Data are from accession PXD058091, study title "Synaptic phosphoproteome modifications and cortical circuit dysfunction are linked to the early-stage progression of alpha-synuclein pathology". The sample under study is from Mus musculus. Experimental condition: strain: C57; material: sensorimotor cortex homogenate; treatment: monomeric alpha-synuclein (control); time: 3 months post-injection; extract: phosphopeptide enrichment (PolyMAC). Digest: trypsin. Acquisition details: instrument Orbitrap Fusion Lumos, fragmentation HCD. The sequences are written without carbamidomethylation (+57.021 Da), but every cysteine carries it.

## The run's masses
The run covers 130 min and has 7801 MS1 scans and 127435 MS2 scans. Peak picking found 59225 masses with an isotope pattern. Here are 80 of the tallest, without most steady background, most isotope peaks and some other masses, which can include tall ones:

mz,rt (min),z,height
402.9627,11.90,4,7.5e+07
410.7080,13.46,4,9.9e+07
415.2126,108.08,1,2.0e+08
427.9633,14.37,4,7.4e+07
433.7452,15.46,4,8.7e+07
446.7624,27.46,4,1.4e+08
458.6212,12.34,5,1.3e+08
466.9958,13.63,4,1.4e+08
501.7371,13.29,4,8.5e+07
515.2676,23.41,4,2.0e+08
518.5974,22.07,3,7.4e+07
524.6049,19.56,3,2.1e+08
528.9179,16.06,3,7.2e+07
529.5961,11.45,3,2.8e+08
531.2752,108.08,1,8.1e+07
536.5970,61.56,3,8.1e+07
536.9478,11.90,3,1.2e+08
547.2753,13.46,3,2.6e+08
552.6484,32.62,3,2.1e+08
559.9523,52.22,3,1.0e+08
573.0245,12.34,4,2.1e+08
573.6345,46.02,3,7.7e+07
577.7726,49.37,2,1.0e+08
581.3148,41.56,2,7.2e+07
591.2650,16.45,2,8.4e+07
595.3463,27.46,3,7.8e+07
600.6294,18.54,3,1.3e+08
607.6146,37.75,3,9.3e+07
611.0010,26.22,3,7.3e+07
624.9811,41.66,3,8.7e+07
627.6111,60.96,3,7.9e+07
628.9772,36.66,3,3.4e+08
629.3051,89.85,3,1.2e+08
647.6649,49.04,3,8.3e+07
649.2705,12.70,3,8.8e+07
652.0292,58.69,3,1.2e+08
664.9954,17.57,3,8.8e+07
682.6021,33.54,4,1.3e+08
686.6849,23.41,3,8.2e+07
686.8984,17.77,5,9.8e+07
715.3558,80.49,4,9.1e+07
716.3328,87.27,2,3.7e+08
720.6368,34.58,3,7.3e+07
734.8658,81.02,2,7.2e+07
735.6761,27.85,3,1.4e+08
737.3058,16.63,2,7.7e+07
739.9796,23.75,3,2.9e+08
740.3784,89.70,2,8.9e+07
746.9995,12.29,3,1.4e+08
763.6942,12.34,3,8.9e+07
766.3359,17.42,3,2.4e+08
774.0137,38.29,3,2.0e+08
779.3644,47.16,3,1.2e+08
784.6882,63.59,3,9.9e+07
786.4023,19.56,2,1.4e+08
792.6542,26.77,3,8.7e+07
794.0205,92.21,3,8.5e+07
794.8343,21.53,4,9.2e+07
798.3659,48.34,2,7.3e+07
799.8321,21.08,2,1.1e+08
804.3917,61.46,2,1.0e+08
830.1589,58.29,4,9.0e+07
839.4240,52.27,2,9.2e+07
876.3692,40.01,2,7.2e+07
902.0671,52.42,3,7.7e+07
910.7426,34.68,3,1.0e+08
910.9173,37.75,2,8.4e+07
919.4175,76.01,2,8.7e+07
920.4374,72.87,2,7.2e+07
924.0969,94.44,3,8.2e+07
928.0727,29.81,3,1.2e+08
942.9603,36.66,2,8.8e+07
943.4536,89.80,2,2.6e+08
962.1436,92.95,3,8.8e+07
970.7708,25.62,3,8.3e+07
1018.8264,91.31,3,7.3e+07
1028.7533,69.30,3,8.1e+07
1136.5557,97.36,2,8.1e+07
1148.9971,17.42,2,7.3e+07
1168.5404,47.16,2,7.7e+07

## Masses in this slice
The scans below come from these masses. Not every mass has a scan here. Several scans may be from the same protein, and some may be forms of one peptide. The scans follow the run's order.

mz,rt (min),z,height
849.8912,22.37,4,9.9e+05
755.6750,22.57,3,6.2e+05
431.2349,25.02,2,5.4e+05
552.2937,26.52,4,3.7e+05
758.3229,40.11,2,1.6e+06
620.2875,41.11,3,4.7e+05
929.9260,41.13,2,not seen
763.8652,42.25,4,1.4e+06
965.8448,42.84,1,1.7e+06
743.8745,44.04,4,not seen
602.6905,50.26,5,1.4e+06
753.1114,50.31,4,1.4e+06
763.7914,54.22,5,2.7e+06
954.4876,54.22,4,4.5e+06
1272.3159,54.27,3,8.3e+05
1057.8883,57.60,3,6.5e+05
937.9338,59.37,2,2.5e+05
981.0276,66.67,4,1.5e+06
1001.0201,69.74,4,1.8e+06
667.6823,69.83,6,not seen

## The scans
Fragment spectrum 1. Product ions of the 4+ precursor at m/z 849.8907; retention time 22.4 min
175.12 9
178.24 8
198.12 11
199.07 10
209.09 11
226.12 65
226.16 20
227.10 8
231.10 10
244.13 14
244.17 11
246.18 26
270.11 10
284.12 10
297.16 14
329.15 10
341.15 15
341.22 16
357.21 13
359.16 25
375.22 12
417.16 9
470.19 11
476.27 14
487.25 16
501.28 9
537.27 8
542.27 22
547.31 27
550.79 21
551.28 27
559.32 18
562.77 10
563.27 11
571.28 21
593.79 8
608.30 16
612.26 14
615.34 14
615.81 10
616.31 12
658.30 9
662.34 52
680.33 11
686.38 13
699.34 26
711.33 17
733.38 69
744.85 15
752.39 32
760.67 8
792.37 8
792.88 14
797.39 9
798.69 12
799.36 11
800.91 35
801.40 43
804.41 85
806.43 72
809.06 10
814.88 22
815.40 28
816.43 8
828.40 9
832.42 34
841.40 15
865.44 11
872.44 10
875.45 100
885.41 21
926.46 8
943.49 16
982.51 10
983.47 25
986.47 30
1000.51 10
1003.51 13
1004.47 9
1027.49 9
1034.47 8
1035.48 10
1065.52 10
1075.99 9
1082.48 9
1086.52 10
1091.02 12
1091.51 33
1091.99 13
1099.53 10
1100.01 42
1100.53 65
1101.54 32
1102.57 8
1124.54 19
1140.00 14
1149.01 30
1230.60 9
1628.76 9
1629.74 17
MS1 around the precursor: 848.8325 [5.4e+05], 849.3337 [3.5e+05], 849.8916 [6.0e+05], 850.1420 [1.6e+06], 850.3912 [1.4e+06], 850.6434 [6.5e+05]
Proposed peptides:
* [Acetyl]-TTRGLEDLDGGLGS[Phospho]CLPSDDLPFLEEPASGR (speculative)
* [Acetyl]-TTRGLEDLDGGLGSCLPS[Phospho]DDLPFLEEPASGR (speculative)
From: Junctional sarcoplasmic reticulum protein 1 (Jsrp1, Q3MI48), if the peptide is right
Annotation (top candidate):
| m/z | ion |
|---|---|
| 175.12 | y1 |
| 227.10 | b2-H2O |
| 244.13 | y5++ |
| 487.25 | y5 |
| 616.31 | y6 |
| 797.39 | b7-H2O |
| 815.40 | b7 |
| 841.40 | y8-NH3 |
| 986.47 | y18-H3PO4++ |
| 1100.01 | y21-H3PO4++ |
| 1100.53 | b10 |
| 1102.57 | y10 |
| 1140.00 | y21-H2O++ |
| 1149.01 | y21++ |

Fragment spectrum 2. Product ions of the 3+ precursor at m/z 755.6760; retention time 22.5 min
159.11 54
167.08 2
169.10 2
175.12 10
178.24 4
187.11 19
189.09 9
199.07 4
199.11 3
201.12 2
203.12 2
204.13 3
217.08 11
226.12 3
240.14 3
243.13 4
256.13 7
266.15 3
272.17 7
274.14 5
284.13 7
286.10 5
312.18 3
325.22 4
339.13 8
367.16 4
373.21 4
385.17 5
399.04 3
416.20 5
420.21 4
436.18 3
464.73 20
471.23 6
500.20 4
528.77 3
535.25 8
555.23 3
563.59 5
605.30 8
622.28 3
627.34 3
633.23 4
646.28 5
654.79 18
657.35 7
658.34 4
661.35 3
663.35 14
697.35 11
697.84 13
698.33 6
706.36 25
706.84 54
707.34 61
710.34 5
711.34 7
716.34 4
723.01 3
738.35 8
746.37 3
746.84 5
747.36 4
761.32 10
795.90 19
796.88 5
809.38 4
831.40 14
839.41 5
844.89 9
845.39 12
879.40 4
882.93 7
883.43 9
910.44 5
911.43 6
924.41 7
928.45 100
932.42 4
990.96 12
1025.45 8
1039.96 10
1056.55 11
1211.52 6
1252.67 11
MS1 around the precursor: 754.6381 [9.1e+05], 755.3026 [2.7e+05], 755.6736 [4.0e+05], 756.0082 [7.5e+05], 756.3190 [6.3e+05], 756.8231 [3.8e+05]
Proposed peptides:
* SVSESSPGDS[Phospho]PVKPPEGSSGAAR (firm)
From: Caskin-1 (Caskin1, Q6P9K8)
Annotation:
| m/z | ion |
|---|---|
| 159.11 | a2 |
| 169.10 | b2-H2O |
| 175.12 | y1 |
| 187.11 | b2 |
| 189.09 | internal SE-CO |
| 199.07 | internal SE-H2O |
| 217.08 | internal SE |
| 256.13 | b3-H2O |
| 274.14 | b3 |
| 284.13 | internal PEG |
| 325.22 | internal PVK |
| 385.17 | b4-H2O |
| 416.20 | y9++ |
| 464.73 | y10++ |
| 528.77 | y11++ |
| 605.30 | y7 |
| 633.23 | internal PGDS[Phospho]PV |
| 661.35 | y14-H3PO4++ |
| 710.34 | y14++ |
| 723.01 | prec-H3PO4+++ |
| 795.90 | y17-H3PO4++ |
| 831.40 | y9 |
| 839.41 | y18-H3PO4++ |
| 844.89 | y17++ |
| 845.39 | y17++ M+1 |
| 879.40 | y18-H2O++ |
| 882.93 | y19-H3PO4++ |
| 883.43 | y19-H3PO4++ M+1 |
| 910.44 | y10-H2O |
| 911.43 | y10-NH3 |
| 928.45 | y10 |
| 990.96 | y21-H3PO4++ |
| 1039.96 | y21++ |
| 1056.55 | y11 |
| 1252.67 | y13 |
Likely also present: DSPGETDAFGNSEGK, 2+, precursor 755.82. Ions: y2 204.13, y4 420.21, y7 738.35, y8 809.38, y9 924.41, y10 1025.45, y12 1211.52

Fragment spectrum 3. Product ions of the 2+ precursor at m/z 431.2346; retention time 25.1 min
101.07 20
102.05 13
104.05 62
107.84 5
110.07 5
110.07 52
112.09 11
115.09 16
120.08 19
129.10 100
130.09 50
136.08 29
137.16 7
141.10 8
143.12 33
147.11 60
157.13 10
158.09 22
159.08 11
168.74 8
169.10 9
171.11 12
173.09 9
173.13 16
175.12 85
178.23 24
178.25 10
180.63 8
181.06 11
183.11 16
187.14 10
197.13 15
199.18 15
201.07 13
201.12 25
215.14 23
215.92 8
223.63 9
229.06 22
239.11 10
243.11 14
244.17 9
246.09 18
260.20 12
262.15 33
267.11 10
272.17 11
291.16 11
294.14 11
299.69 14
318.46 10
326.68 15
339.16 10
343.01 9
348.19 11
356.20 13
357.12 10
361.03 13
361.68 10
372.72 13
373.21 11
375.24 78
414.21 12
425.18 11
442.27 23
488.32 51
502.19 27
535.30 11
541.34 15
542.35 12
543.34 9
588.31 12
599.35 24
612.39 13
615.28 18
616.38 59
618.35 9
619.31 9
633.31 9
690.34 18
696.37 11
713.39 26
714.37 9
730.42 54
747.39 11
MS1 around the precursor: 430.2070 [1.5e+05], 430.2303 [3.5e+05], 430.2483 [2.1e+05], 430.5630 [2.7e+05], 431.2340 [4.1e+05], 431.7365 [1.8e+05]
Proposed peptides:
* MNQLLSR (firm)
From: Synapsin-2 (Syn2, Q64332)
Annotation:
| m/z | ion |
|---|---|
| 101.07 | imm. Q |
| 104.05 | imm. M |
| 112.09 | imm. R-NH3 |
| 158.09 | y1-NH3 |
| 175.12 | y1 |
| 229.06 | b2-NH3 |
| 246.09 | b2 |
| 262.15 | y2 |
| 299.69 | y5-H2O++ |
| 357.12 | b3-NH3 |
| 375.24 | y3 |
| 488.32 | y4 |
| 599.35 | y5-NH3 |
| 616.38 | y5 |
| 713.39 | y6-NH3 |
| 730.42 | y6 |

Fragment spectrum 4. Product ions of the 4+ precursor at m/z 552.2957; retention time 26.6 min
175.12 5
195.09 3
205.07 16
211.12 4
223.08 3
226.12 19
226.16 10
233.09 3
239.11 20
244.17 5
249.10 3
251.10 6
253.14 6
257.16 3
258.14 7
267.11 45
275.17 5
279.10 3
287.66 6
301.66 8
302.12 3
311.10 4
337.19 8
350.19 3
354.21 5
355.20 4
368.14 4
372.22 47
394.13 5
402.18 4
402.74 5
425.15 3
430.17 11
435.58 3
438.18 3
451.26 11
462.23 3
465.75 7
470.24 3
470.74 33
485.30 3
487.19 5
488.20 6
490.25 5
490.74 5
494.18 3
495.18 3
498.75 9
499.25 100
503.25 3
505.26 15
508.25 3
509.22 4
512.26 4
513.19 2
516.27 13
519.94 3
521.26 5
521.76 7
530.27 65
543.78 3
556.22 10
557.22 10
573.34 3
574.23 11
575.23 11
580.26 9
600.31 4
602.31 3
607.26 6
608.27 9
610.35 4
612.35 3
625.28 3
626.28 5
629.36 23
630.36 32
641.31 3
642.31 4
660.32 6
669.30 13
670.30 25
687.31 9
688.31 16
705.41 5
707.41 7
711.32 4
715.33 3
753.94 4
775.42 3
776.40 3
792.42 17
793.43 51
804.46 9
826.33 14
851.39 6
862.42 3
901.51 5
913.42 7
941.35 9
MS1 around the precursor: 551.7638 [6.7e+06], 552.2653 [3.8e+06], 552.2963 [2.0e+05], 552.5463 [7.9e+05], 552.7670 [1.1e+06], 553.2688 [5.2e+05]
Proposed peptides:
* RAHGT[Phospho]PPPVSPKPPPPPTAPK (good)
From: Caskin-1 (Caskin1, Q6P9K8)
Annotation:
| m/z | ion |
|---|---|
| 211.12 | b2-NH3 |
| 226.16 | y2-H2O |
| 244.17 | y2 |
| 253.14 | b5-H3PO4++ |
| 301.66 | b6-H3PO4++ |
| 302.12 | b5++ |
| 350.19 | b7-H3PO4++ |
| 354.21 | y7++ |
| 402.74 | y8++ |
| 451.26 | y9++ |
| 505.26 | b5-H3PO4 |
| 602.31 | b6-H3PO4 |
| 610.35 | y6 |
| 705.41 | y14++ |
| 707.41 | y7 |
| 753.94 | y15++ |
| 804.46 | y8 |
| 901.51 | y9 |

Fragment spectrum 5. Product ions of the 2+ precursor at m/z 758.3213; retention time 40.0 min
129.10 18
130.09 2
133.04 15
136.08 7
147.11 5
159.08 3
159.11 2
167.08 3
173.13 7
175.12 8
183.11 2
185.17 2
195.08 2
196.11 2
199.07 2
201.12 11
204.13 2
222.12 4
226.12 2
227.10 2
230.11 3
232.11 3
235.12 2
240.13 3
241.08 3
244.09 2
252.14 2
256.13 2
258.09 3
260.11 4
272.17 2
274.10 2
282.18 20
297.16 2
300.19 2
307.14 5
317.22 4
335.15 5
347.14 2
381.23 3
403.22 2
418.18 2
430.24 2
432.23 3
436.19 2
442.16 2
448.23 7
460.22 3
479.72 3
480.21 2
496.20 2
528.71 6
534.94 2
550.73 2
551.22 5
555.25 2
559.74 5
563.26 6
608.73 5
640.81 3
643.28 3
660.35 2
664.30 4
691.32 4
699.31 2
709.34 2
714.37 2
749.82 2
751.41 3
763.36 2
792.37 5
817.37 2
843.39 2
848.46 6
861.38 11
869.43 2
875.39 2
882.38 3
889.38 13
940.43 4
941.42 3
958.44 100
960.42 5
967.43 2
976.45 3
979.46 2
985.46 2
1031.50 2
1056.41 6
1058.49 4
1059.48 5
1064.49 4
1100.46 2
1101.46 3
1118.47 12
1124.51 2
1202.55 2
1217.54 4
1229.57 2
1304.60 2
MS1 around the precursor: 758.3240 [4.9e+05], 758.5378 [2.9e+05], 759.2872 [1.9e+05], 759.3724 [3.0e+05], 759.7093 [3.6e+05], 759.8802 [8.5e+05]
Proposed peptides:
* LSVCPS[Phospho]TQDICR (firm)
From: E3 ubiquitin-protein ligase MARCHF1 (Marchf1, Q6NZQ8)
Annotation:
| m/z | ion |
|---|---|
| 133.04 | imm. C(cam) |
| 173.13 | a2 |
| 175.12 | y1 |
| 183.11 | b2-H2O |
| 201.12 | b2 |
| 230.11 | internal TQ |
| 232.11 | internal VC-CO |
| 244.09 | internal QD |
| 258.09 | internal CP |
| 260.11 | internal VC |
| 282.18 | b3-H2O |
| 300.19 | b3 |
| 335.15 | y2 |
| 347.14 | internal SVC |
| 432.23 | a4 |
| 448.23 | y3 |
| 460.22 | b4 |
| 479.72 | y8-H3PO4++ |
| 528.71 | y8++ |
| 559.74 | y9-H3PO4++ |
| 563.26 | y4 |
| 608.73 | y9++ |
| 691.32 | y5 |
| 709.34 | prec-H3PO4++ |
| 792.37 | y6 |
| 861.38 | y7-H3PO4 |
| 958.44 | y8-H3PO4 |
| 1056.41 | y8 |
| 1118.47 | y9-H3PO4 |
| 1217.54 | y10-H3PO4 |

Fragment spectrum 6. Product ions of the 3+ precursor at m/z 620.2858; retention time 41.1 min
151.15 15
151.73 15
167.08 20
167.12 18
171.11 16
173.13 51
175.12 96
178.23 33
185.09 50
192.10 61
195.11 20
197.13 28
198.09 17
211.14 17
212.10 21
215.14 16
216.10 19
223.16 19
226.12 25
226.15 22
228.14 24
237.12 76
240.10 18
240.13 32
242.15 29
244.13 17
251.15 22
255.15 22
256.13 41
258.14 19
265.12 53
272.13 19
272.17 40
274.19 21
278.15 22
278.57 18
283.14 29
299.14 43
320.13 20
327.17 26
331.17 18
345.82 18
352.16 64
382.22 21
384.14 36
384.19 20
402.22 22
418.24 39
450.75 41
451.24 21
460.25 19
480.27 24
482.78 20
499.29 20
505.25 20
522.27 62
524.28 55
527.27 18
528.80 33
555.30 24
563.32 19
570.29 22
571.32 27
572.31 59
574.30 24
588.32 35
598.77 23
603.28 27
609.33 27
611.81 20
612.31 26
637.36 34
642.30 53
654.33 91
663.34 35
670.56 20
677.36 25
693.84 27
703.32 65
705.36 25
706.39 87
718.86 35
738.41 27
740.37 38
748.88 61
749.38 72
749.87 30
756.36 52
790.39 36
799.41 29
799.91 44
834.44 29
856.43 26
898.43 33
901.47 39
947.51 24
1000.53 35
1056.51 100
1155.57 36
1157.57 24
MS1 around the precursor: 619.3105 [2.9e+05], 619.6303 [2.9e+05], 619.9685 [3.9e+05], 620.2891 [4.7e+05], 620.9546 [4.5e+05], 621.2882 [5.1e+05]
Proposed peptides:
* YTS[Phospho]GSKVGTCTLYSVR (fair)
* YTSGS[Phospho]KVGTCTLYSVR (speculative)
From: Phospholipase D2 (Pld2, P97813)
Annotation (top candidate):
| m/z | ion |
|---|---|
| 175.12 | y1 |
| 237.12 | a2 |
| 265.12 | b2 |
| 274.19 | y2 |
| 524.28 | y4 |
| 637.36 | y5 |
| 705.36 | b7-H3PO4 |
| 738.41 | y6 |
| 748.88 | y14-H3PO4++ |
| 749.38 | y14-H3PO4++ M+1 |
| 799.41 | y15-H3PO4++ |
| 799.91 | y15-H3PO4++ M+1 |
| 898.43 | y7 |
| 1056.51 | y9 |
| 1155.57 | y10 |

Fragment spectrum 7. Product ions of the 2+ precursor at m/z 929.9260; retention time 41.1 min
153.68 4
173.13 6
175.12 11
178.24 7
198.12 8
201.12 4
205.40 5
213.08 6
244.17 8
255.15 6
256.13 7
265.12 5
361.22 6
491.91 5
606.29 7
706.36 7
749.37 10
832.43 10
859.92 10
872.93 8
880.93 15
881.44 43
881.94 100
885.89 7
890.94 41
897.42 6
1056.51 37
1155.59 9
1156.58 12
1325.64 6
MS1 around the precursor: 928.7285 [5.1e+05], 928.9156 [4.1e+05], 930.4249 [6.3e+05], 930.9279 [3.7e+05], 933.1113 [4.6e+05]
Proposed peptides:
* YTSGS[Phospho]KVGTCTLYSVR (tentative)
* YTS[Phospho]GSKVGTCTLYSVR (tentative)
From: Phospholipase D2 (Pld2, P97813)
Annotation (top candidate):
| m/z | ion |
|---|---|
| 175.12 | y1 |
| 265.12 | b2 |
| 361.22 | y3 |
| 606.29 | b6-H3PO4 |
| 880.93 | prec-H3PO4++ |
| 1056.51 | y9 |
| 1155.59 | y10 |

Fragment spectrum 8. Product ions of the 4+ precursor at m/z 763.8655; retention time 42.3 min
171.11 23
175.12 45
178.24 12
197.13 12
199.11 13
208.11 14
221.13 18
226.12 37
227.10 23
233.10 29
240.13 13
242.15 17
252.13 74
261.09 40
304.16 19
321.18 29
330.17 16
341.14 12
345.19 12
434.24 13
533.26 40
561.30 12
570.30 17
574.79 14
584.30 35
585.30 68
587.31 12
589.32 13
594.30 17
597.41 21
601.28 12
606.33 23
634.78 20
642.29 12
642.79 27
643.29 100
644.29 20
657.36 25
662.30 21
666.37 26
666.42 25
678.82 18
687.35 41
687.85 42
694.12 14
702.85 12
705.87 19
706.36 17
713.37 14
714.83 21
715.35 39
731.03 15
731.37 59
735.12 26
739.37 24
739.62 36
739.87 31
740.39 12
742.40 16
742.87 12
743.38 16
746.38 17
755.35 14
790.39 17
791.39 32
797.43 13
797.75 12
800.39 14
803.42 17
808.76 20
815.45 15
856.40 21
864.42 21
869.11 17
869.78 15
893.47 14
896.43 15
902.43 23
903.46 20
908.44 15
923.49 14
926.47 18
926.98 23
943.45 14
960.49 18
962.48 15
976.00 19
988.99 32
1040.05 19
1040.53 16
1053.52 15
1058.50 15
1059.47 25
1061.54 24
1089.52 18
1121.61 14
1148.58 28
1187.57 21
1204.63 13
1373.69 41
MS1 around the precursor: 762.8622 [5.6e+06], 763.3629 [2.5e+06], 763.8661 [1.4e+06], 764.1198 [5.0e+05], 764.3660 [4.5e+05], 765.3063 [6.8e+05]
Proposed peptides:
* TPALS[Phospho]PQRPLTT[Phospho]QQPQSGTLKEPDSSK (speculative)
* T[Phospho]PALS[Phospho]PQRPLTTQQPQSGTLKEPDSSK (speculative)
* TPALS[Phospho]PQRPLT[Phospho]TQQPQSGTLKEPDSSK (speculative)
From: Synapsin-2 (Syn2, Q64332), if the peptide is right
Annotation (top candidate):
| m/z | ion |
|---|---|
| 171.11 | a2 |
| 199.11 | b2 |
| 242.15 | a3 |
| 252.13 | b3-H2O |
| 321.18 | y3 |
| 533.26 | y5 |
| 574.79 | y11++ |
| 644.29 | y6-H2O |
| 662.30 | y6 |
| 687.35 | y13++ |
| 687.85 | y13++ M+1 |
| 739.37 | prec-H3PO4++++ |
| 739.62 | prec-H3PO4++++ M+1 |
| 739.87 | prec-H3PO4++++ M+2 |
| 742.87 | y14-NH3++ |
| 790.39 | y7 |
| 791.39 | b14-H3PO4++ |
| 903.46 | y8 |
| 1061.54 | y10 |
| 1148.58 | y11 |
| 1187.57 | b21-NH3++ |
| 1373.69 | y13 |

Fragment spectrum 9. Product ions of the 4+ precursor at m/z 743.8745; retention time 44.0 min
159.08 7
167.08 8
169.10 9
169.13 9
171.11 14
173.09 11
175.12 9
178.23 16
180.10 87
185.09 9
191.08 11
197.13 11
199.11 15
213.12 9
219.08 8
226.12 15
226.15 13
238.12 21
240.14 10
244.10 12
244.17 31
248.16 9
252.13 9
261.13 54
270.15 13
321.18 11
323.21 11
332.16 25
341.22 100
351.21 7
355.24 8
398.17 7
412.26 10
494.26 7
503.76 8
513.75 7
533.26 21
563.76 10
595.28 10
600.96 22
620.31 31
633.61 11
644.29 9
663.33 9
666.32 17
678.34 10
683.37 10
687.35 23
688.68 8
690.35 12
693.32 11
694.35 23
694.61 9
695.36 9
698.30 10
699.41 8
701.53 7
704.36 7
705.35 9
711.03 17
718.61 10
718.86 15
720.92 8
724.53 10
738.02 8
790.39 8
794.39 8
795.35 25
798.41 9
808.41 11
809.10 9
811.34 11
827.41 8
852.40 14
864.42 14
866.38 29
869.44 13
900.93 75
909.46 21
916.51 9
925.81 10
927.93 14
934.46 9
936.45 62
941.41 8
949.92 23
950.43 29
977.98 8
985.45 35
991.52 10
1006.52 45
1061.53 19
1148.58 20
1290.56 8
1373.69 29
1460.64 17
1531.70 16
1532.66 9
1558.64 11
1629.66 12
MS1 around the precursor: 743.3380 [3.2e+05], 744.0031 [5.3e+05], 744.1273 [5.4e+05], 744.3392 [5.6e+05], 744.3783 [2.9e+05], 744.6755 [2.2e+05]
Proposed peptides:
* TPALS[Phospho]PQRPLTTQQPQSGTLKEPDSSK (fair)
* TPALSPQRPLT[Phospho]TQQPQSGTLKEPDSSK (speculative)
* TPALSPQRPLTT[Phospho]QQPQSGTLKEPDSSK (speculative)
From: Synapsin-2 (Syn2, Q64332)
Annotation (top candidate):
| m/z | ion |
|---|---|
| 171.11 | a2 |
| 199.11 | b2 |
| 252.13 | b3-H2O |
| 270.15 | b3 |
| 321.18 | y3 |
| 494.26 | y9-NH3++ |
| 533.26 | y5 |
| 644.29 | y6-H2O |
| 663.33 | b12-H2O++ |
| 678.34 | y13-H2O++ |
| 687.35 | y13++ |
| 694.35 | y25++++ |
| 718.61 | y26++++ |
| 718.86 | y26++++ M+1 |
| 790.39 | y7 |
| 808.41 | y22+++ |
| 1061.53 | y10 |
| 1148.58 | y11 |
| 1373.69 | y13 |

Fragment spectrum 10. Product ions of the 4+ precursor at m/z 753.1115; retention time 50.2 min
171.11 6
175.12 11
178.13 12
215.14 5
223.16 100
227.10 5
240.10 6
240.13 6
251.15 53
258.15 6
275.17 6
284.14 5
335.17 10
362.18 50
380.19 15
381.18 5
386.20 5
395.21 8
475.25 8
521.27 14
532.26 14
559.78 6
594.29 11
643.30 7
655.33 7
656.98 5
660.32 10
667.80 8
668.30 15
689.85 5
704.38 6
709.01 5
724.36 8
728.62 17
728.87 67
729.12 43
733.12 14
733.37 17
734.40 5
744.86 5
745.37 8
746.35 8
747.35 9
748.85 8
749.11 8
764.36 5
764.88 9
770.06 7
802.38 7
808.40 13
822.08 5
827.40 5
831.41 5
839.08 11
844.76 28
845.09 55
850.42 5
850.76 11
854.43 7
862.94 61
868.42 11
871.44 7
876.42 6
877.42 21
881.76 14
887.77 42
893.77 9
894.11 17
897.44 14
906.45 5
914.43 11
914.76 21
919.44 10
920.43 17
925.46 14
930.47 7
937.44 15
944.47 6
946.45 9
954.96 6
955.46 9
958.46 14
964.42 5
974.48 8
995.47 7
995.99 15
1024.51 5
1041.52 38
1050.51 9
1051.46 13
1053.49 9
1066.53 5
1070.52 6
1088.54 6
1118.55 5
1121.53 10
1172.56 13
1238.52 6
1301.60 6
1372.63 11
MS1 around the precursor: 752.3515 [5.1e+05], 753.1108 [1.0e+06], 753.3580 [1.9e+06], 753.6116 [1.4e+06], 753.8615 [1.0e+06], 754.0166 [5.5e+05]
Proposed peptides:
* HIEPELAGRDS[Phospho]PVRAEMPGNLQHYGR (firm)
From: Vacuolar fusion protein CCZ1 homolog (Ccz1, Q8C1Y8)
Annotation:
| m/z | ion |
|---|---|
| 175.12 | y1 |
| 223.16 | a2 |
| 227.10 | internal EP |
| 251.15 | b2 |
| 362.18 | b3-H2O |
| 380.19 | b3 |
| 395.21 | y3 |
| 521.27 | y9++ |
| 532.26 | y4 |
| 559.78 | b10++ |
| 594.29 | b11-H3PO4++ |
| 643.30 | y5-NH3 |
| 656.98 | b17+++ |
| 660.32 | y5 |
| 728.62 | prec-H3PO4++++ |
| 746.35 | b20+++ |
| 748.85 | prec-NH3++++ |
| 764.36 | y20+++ |
| 764.88 | y13++ |
| 854.43 | y15-NH3++ |
| 862.94 | y15++ |
| 877.42 | y23+++ |
| 897.44 | y16-H3PO4++ |
| 919.44 | b16++ |
| 920.43 | y24+++ |
| 937.44 | y16-H2O++ |
| 944.47 | y8 |
| 946.45 | y16++ |
| 954.96 | y17-H3PO4++ |
| 955.46 | y17-H3PO4++ M+1 |
| 1024.51 | y9-NH3 |
| 1041.52 | y9 |
| 1053.49 | b19-NH3++ |
| 1118.55 | b10 |
| 1172.56 | y10 |
| 1301.60 | y11 |
| 1372.63 | y12 |

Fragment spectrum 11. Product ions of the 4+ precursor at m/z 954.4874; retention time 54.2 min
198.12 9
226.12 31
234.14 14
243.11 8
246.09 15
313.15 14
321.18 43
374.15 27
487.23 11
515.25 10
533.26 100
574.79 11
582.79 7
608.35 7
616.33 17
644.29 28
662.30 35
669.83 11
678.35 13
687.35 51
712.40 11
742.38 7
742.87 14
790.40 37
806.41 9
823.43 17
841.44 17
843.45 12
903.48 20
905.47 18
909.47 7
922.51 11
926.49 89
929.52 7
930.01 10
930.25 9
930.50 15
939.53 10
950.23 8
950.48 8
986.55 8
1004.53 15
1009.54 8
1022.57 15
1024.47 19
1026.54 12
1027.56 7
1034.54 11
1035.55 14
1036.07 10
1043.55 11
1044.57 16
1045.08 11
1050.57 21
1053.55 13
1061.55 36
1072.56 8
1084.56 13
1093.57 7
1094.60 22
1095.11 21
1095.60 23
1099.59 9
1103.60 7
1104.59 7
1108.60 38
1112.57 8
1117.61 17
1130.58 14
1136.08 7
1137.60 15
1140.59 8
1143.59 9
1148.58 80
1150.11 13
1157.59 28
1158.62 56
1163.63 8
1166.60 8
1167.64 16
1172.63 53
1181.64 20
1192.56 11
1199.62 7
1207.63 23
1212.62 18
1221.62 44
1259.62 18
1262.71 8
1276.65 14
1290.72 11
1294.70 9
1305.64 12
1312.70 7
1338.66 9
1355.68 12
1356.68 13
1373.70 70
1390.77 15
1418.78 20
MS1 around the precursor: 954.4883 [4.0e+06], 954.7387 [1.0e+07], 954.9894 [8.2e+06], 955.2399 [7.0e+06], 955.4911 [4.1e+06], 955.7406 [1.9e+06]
Proposed peptides:
* MNQLLS[Phospho]RTPALSPQRPLTTQQPQSGTLKEPDSSK (good)
* MNQLLSRT[Phospho]PALSPQRPLTTQQPQSGTLKEPDSSK (speculative)
From: Synapsin-2 (Syn2, Q64332)
Annotation (top candidate):
| m/z | ion |
|---|---|
| 198.12 | internal PQ-CO |
| 226.12 | internal PQ |
| 234.14 | y2 |
| 243.11 | internal NQ |
| 246.09 | b2 |
| 313.15 | internal SPQ |
| 321.18 | y3 |
| 374.15 | b3 |
| 487.23 | b4 |
| 515.25 | y5-H2O |
| 533.26 | y5 |
| 574.79 | y11++ |
| 644.29 | y6-H2O |
| 662.30 | y6 |
| 678.35 | y13-H2O++ |
| 687.35 | y13++ |
| 742.38 | y14-H2O++ |
| 742.87 | y14-NH3++ |
| 790.40 | y7 |
| 806.41 | y15-H2O++ |
| 903.48 | y8 |
| 926.49 | b8-H3PO4 |
| 950.23 | prec-NH3++++ |
| 950.48 | prec-NH3++++ M+1 |
| 1004.53 | y9 |
| 1024.47 | b8 |
| 1043.55 | y10-H2O |
| 1044.57 | b19-H3PO4++ |
| 1061.55 | y10 |
| 1084.56 | b19-H2O++ |
| 1108.60 | b20-H3PO4++ |
| 1130.58 | y11-H2O |
| 1148.58 | y11 |
| 1157.59 | b20++ |
| 1172.63 | b21-H3PO4++ |
| 1192.56 | b10 |
| 1212.62 | b21-H2O++ |
| 1221.62 | b21++ |
| 1259.62 | y12-NH3 |
| 1294.70 | b12-H3PO4 |
| 1305.64 | b11 |
| 1355.68 | y13-H2O |
| 1356.68 | y13-H2O M+1 |
| 1373.70 | y13 |

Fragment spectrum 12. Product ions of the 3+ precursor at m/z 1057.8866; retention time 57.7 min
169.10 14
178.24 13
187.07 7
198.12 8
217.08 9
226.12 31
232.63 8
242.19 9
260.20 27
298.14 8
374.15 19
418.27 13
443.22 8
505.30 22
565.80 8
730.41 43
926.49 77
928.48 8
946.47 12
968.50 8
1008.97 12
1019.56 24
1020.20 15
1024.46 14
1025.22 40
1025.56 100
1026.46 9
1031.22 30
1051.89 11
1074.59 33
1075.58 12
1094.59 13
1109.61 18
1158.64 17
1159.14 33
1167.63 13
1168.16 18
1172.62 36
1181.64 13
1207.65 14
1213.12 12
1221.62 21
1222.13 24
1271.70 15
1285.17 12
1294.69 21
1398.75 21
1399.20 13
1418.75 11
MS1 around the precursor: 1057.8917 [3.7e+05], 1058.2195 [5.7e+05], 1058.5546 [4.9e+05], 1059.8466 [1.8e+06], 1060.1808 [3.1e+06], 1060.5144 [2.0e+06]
Compared with scan 11, this peptide measures about 643.28 Da lighter. Shared peaks include that scan's b3, b8 and b21++. Moved by the same mass: scan 11's y8 to 260.20 (y2 here), y10 to 418.27 (y4 here), y11 to 505.30 (y5 here), y13 to 730.41 (y7 here).
Proposed peptides:
* MNQLLSRT[Phospho]PALSPQRPLTTQQPQSGTLK (tentative)
* MNQLLS[Phospho]RTPALSPQRPLTTQQPQSGTLK (tentative)
From: Synapsin-2 (Syn2, Q64332)
Annotation (top candidate):
| m/z | ion |
|---|---|
| 169.10 | internal PA |
| 198.12 | internal PQ-CO |
| 226.12 | internal PQ |
| 242.19 | y2-H2O |
| 260.20 | y2 |
| 374.15 | b3 |
| 418.27 | y4 |
| 505.30 | y5 |
| 730.41 | y7 |
| 926.49 | b8-H3PO4 |
| 968.50 | y9-H2O |
| 1024.46 | b8 |
| 1025.22 | prec-H3PO4+++ |
| 1025.56 | prec-H3PO4+++ M+1 |
| 1051.89 | prec-H2O+++ |
| 1074.59 | y20++ |
| 1094.59 | b10-H3PO4 |
| 1172.62 | b21-H3PO4++ |
| 1207.65 | b11-H3PO4 |
| 1213.12 | b21-NH3++ |
| 1221.62 | b21++ |
| 1285.17 | b23-H3PO4++ |
| 1294.69 | b12-H3PO4 |
| 1398.75 | y13 |

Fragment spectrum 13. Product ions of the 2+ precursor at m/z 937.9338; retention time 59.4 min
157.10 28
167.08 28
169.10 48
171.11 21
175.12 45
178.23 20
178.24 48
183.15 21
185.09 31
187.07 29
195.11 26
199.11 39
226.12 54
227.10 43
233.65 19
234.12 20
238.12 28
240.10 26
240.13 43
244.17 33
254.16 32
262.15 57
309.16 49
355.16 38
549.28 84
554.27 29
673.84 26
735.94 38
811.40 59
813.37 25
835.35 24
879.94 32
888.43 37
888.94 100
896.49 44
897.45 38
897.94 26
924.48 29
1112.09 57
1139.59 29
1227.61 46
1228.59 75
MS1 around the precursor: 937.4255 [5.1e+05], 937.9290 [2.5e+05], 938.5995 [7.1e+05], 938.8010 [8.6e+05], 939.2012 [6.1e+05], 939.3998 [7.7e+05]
Proposed peptides: unidentified

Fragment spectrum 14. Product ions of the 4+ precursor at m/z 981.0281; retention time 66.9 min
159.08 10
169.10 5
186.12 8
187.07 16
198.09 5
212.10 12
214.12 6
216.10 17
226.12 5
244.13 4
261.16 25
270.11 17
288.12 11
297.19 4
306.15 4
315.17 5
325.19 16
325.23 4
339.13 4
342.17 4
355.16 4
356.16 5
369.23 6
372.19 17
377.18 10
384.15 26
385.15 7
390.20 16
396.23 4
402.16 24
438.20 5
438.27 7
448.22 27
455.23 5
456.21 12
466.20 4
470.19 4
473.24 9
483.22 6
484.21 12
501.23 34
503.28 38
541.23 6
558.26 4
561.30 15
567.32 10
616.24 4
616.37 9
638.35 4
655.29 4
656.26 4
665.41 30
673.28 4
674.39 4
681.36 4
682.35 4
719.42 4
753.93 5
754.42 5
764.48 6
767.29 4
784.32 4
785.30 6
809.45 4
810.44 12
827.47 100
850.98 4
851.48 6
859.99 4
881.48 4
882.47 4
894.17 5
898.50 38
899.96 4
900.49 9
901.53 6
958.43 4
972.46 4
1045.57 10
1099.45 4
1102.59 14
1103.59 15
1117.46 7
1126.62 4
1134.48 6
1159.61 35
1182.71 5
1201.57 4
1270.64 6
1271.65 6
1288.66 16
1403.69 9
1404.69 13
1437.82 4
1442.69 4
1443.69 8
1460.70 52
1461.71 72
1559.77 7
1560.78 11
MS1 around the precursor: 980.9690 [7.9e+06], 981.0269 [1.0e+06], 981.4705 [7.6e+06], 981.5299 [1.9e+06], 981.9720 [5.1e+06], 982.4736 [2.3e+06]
Proposed peptides:
* [Gln->pyro-Glu]-QPPAALIKPASSPPSQSASPVKPPS[Phospho]PGTPALHVPAKPPR (tentative)
* [Gln->pyro-Glu]-QPPAALIKPASS[Phospho]PPSQSASPVKPPSPGTPALHVPAKPPR (speculative)
* [Gln->pyro-Glu]-QPPAALIKPASSPPSQSAS[Phospho]PVKPPSPGTPALHVPAKPPR (speculative)
* [Gln->pyro-Glu]-QPPAALIKPASSPPSQSASPVKPPSPGT[Phospho]PALHVPAKPPR (speculative)
From: Caskin-1 (Caskin1, Q6P9K8)
Annotation (top candidate):
| m/z | ion |
|---|---|
| 306.15 | b3 |
| 369.23 | y3 |
| 377.18 | b4 |
| 448.22 | b5 |
| 561.30 | b6 |
| 665.41 | y6 |
| 674.39 | b7 |
| 719.42 | y14++ |
| 753.93 | y15-H3PO4++ |
| 764.48 | y7 |
| 850.98 | y17-H3PO4++ |
| 851.48 | y17-H3PO4++ M+1 |
| 899.96 | b19++ |
| 901.53 | y8 |
| 1126.62 | b12-H2O |
| 1182.71 | y11 |
| 1437.82 | y14 |
Likely also present: DATNVGDEGGFAPNILENK, 2+, precursor 980.97. Ions: b2 187.07, y2 261.16, b3 288.12, y3 390.20, b4 402.16, b5 501.23, y4 503.28, b6 558.26, y5 616.37, b7 673.28, y7 827.47, y8 898.50, y9 1045.57, y10 1102.59, y11 1159.61, y12 1288.66, y13 1403.69, y14 1460.70, y15 1559.77

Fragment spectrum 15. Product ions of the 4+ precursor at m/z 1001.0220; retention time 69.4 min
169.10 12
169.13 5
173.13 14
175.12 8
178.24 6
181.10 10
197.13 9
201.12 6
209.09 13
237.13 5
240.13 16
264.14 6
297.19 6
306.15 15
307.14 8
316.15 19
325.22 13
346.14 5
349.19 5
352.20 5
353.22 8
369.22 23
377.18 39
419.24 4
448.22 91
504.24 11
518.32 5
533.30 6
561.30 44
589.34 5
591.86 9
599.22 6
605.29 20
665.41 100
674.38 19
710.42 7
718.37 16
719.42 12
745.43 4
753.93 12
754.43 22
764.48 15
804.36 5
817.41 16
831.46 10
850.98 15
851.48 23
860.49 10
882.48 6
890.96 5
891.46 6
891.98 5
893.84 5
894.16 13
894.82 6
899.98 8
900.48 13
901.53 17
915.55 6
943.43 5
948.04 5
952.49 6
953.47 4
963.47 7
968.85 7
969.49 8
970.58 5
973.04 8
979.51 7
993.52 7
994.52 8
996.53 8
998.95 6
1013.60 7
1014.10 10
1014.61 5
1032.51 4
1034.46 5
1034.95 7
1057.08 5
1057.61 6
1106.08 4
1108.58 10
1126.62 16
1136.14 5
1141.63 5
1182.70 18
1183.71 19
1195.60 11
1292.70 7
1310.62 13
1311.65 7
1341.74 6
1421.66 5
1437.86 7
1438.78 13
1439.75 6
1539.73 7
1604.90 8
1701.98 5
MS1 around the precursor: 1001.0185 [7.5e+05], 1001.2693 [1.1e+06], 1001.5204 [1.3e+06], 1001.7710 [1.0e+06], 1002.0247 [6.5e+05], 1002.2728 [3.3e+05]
Proposed peptides:
* [Gln->pyro-Glu]-QPPAALIKPASS[Phospho]PPSQSASPVKPPS[Phospho]PGTPALHVPAKPPR (tentative)
* [Gln->pyro-Glu]-QPPAALIKPASSPPSQSAS[Phospho]PVKPPS[Phospho]PGTPALHVPAKPPR (speculative)
* [Gln->pyro-Glu]-QPPAALIKPASS[Phospho]PPSQSASPVKPPSPGT[Phospho]PALHVPAKPPR (speculative)
* [Gln->pyro-Glu]-QPPAALIKPASSPPS[Phospho]QSASPVKPPS[Phospho]PGTPALHVPAKPPR (speculative)
From: Caskin-1 (Caskin1, Q6P9K8)
Annotation (top candidate):
| m/z | ion |
|---|---|
| 169.10 | internal PA |
| 169.13 | internal PV-CO |
| 175.12 | y1 |
| 181.10 | a2 |
| 197.13 | internal PV |
| 209.09 | b2 |
| 237.13 | internal HV |
| 240.13 | internal PAA |
| 297.19 | internal KPA |
| 306.15 | b3 |
| 325.22 | internal PVK |
| 349.19 | a4 |
| 352.20 | y3-NH3 |
| 353.22 | internal PAAL |
| 369.22 | y3 |
| 377.18 | b4 |
| 419.24 | internal PALH |
| 448.22 | b5 |
| 561.30 | b6 |
| 591.86 | y11++ |
| 665.41 | y6 |
| 674.38 | b7 |
| 710.42 | y14-H2O++ |
| 719.42 | y14++ |
| 753.93 | y15-H3PO4++ |
| 764.48 | y7 |
| 817.41 | b16++ |
| 850.98 | y17-H3PO4++ |
| 851.48 | y17-H3PO4++ M+1 |
| 890.96 | b19-H3PO4++ |
| 891.46 | y17-NH3++ |
| 899.98 | y17++ |
| 900.48 | y17++ M+1 |
| 901.53 | y8 |
| 970.58 | b10 |
| 996.53 | prec-H2O++++ |
| 1014.61 | y9 |
| 1057.61 | b11 |
| 1126.62 | b12-H3PO4 |
| 1182.70 | y11 |
| 1183.71 | y11 M+1 |

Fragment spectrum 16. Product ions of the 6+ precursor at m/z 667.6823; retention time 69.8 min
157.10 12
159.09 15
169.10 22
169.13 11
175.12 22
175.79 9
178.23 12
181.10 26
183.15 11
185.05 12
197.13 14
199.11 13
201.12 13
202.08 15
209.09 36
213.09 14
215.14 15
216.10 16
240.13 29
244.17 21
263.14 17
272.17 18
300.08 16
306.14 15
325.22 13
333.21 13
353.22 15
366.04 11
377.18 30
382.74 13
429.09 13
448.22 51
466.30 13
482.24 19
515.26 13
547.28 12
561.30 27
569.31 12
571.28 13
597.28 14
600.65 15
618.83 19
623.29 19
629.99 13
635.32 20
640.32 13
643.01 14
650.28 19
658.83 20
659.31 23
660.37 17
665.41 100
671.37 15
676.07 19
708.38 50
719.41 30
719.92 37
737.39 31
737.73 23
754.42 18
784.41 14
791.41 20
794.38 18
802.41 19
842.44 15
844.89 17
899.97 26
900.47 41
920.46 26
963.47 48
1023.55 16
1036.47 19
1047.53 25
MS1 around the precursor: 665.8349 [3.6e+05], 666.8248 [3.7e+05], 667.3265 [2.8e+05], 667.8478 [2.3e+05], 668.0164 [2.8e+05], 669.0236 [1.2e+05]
Proposed peptides:
* [Gln->pyro-Glu]-QPPAALIKPASS[Phospho]PPSQSASPVKPPS[Phospho]PGTPALHVPAKPPR (tentative)
* [Gln->pyro-Glu]-QPPAALIKPASSPPSQSAS[Phospho]PVKPPS[Phospho]PGTPALHVPAKPPR (speculative)
* [Gln->pyro-Glu]-QPPAALIKPAS[Phospho]SPPSQSASPVKPPS[Phospho]PGTPALHVPAKPPR (speculative)
* [Gln->pyro-Glu]-QPPAALIKPASS[Phospho]PPSQSAS[Phospho]PVKPPSPGTPALHVPAKPPR (speculative)
From: Caskin-1 (Caskin1, Q6P9K8), if the peptide is right
Annotation (top candidate):
| m/z | ion |
|---|---|
| 175.12 | y1 |
| 181.10 | a2 |
| 209.09 | b2 |
| 240.13 | internal PAA |
| 272.17 | y2 |
| 306.14 | b3 |
| 333.21 | y6++ |
| 353.22 | internal PAAL |
| 377.18 | b4 |
| 382.74 | y7++ |
| 448.22 | b5 |
| 561.30 | b6 |
| 643.01 | y18+++ |
| 665.41 | y6 |
| 708.38 | y20+++ |
| 719.41 | y14++ |
| 719.92 | y14++ M+1 |
| 737.39 | y21+++ |
| 842.44 | y16-H2O++ |
| 899.97 | y17++ |
| 900.47 | y17++ M+1 |

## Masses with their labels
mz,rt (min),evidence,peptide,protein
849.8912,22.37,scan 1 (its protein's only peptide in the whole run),[Acetyl]-TTRGLEDLDGGLGS[Phospho]CLPSDDLPFLEEPASGR (only a guess),"Jsrp1, if the peptide is right (rests on one peptide)"
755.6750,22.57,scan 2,SVSESSPGDS[Phospho]PVKPPEGSSGAAR,Caskin1
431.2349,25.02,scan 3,MNQLLSR,Syn2
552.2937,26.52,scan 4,RAHGT[Phospho]PPPVSPKPPPPPTAPK,Caskin1
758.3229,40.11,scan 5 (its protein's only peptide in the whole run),LSVCPS[Phospho]TQDICR,Marchf1 (rests on one peptide)
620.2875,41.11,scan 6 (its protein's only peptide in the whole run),YTS[Phospho]GSKVGTCTLYSVR (site uncertain),Pld2 (rests on one peptide)
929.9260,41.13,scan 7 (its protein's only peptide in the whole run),YTSGS[Phospho]KVGTCTLYSVR (site uncertain),Pld2 (rests on one peptide)
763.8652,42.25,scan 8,TPALS[Phospho]PQRPLTT[Phospho]QQPQSGTLKEPDSSK (only a guess),"Syn2, if the peptide is right"
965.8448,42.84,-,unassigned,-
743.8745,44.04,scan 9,TPALS[Phospho]PQRPLTTQQPQSGTLKEPDSSK (site uncertain),Syn2
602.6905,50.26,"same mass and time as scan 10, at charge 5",HIEPELAGRDS[Phospho]PVRAEMPGNLQHYGR,Ccz1
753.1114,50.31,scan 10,HIEPELAGRDS[Phospho]PVRAEMPGNLQHYGR,Ccz1
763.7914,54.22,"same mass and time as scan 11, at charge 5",MNQLLS[Phospho]RTPALSPQRPLTTQQPQSGTLKEPDSSK (site uncertain),Syn2
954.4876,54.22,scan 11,MNQLLS[Phospho]RTPALSPQRPLTTQQPQSGTLKEPDSSK (site uncertain),Syn2
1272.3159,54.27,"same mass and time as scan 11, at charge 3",MNQLLS[Phospho]RTPALSPQRPLTTQQPQSGTLKEPDSSK (site uncertain),Syn2
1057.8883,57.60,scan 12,MNQLLSRT[Phospho]PALSPQRPLTTQQPQSGTLK (site uncertain),Syn2
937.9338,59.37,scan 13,unassigned,-
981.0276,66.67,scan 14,[Gln->pyro-Glu]-QPPAALIKPASSPPSQSASPVKPPS[Phospho]PGTPALHVPAKPPR (site uncertain),Caskin1
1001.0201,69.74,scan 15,[Gln->pyro-Glu]-QPPAALIKPASS[Phospho]PPSQSASPVKPPS[Phospho]PGTPALHVPAKPPR (site uncertain),Caskin1
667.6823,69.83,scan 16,[Gln->pyro-Glu]-QPPAALIKPASS[Phospho]PPSQSASPVKPPS[Phospho]PGTPALHVPAKPPR (only a guess),"Caskin1, if the peptide is right"

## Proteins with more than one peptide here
- Scans 2, 4, 14 and 15: 3 peptides of Caskin-1 (Caskin1, Q6P9K8). These scans cover residues 423-445, 1264-1284 and 1308-1346 of its 1431 residues. Scan 16 may belong here too.
- Scans 3, 9, 11 and 12: 4 peptides of Synapsin-2 (Syn2, Q64332). These scans cover residues 415-448 of its 586 residues. Scan 8 may belong here too.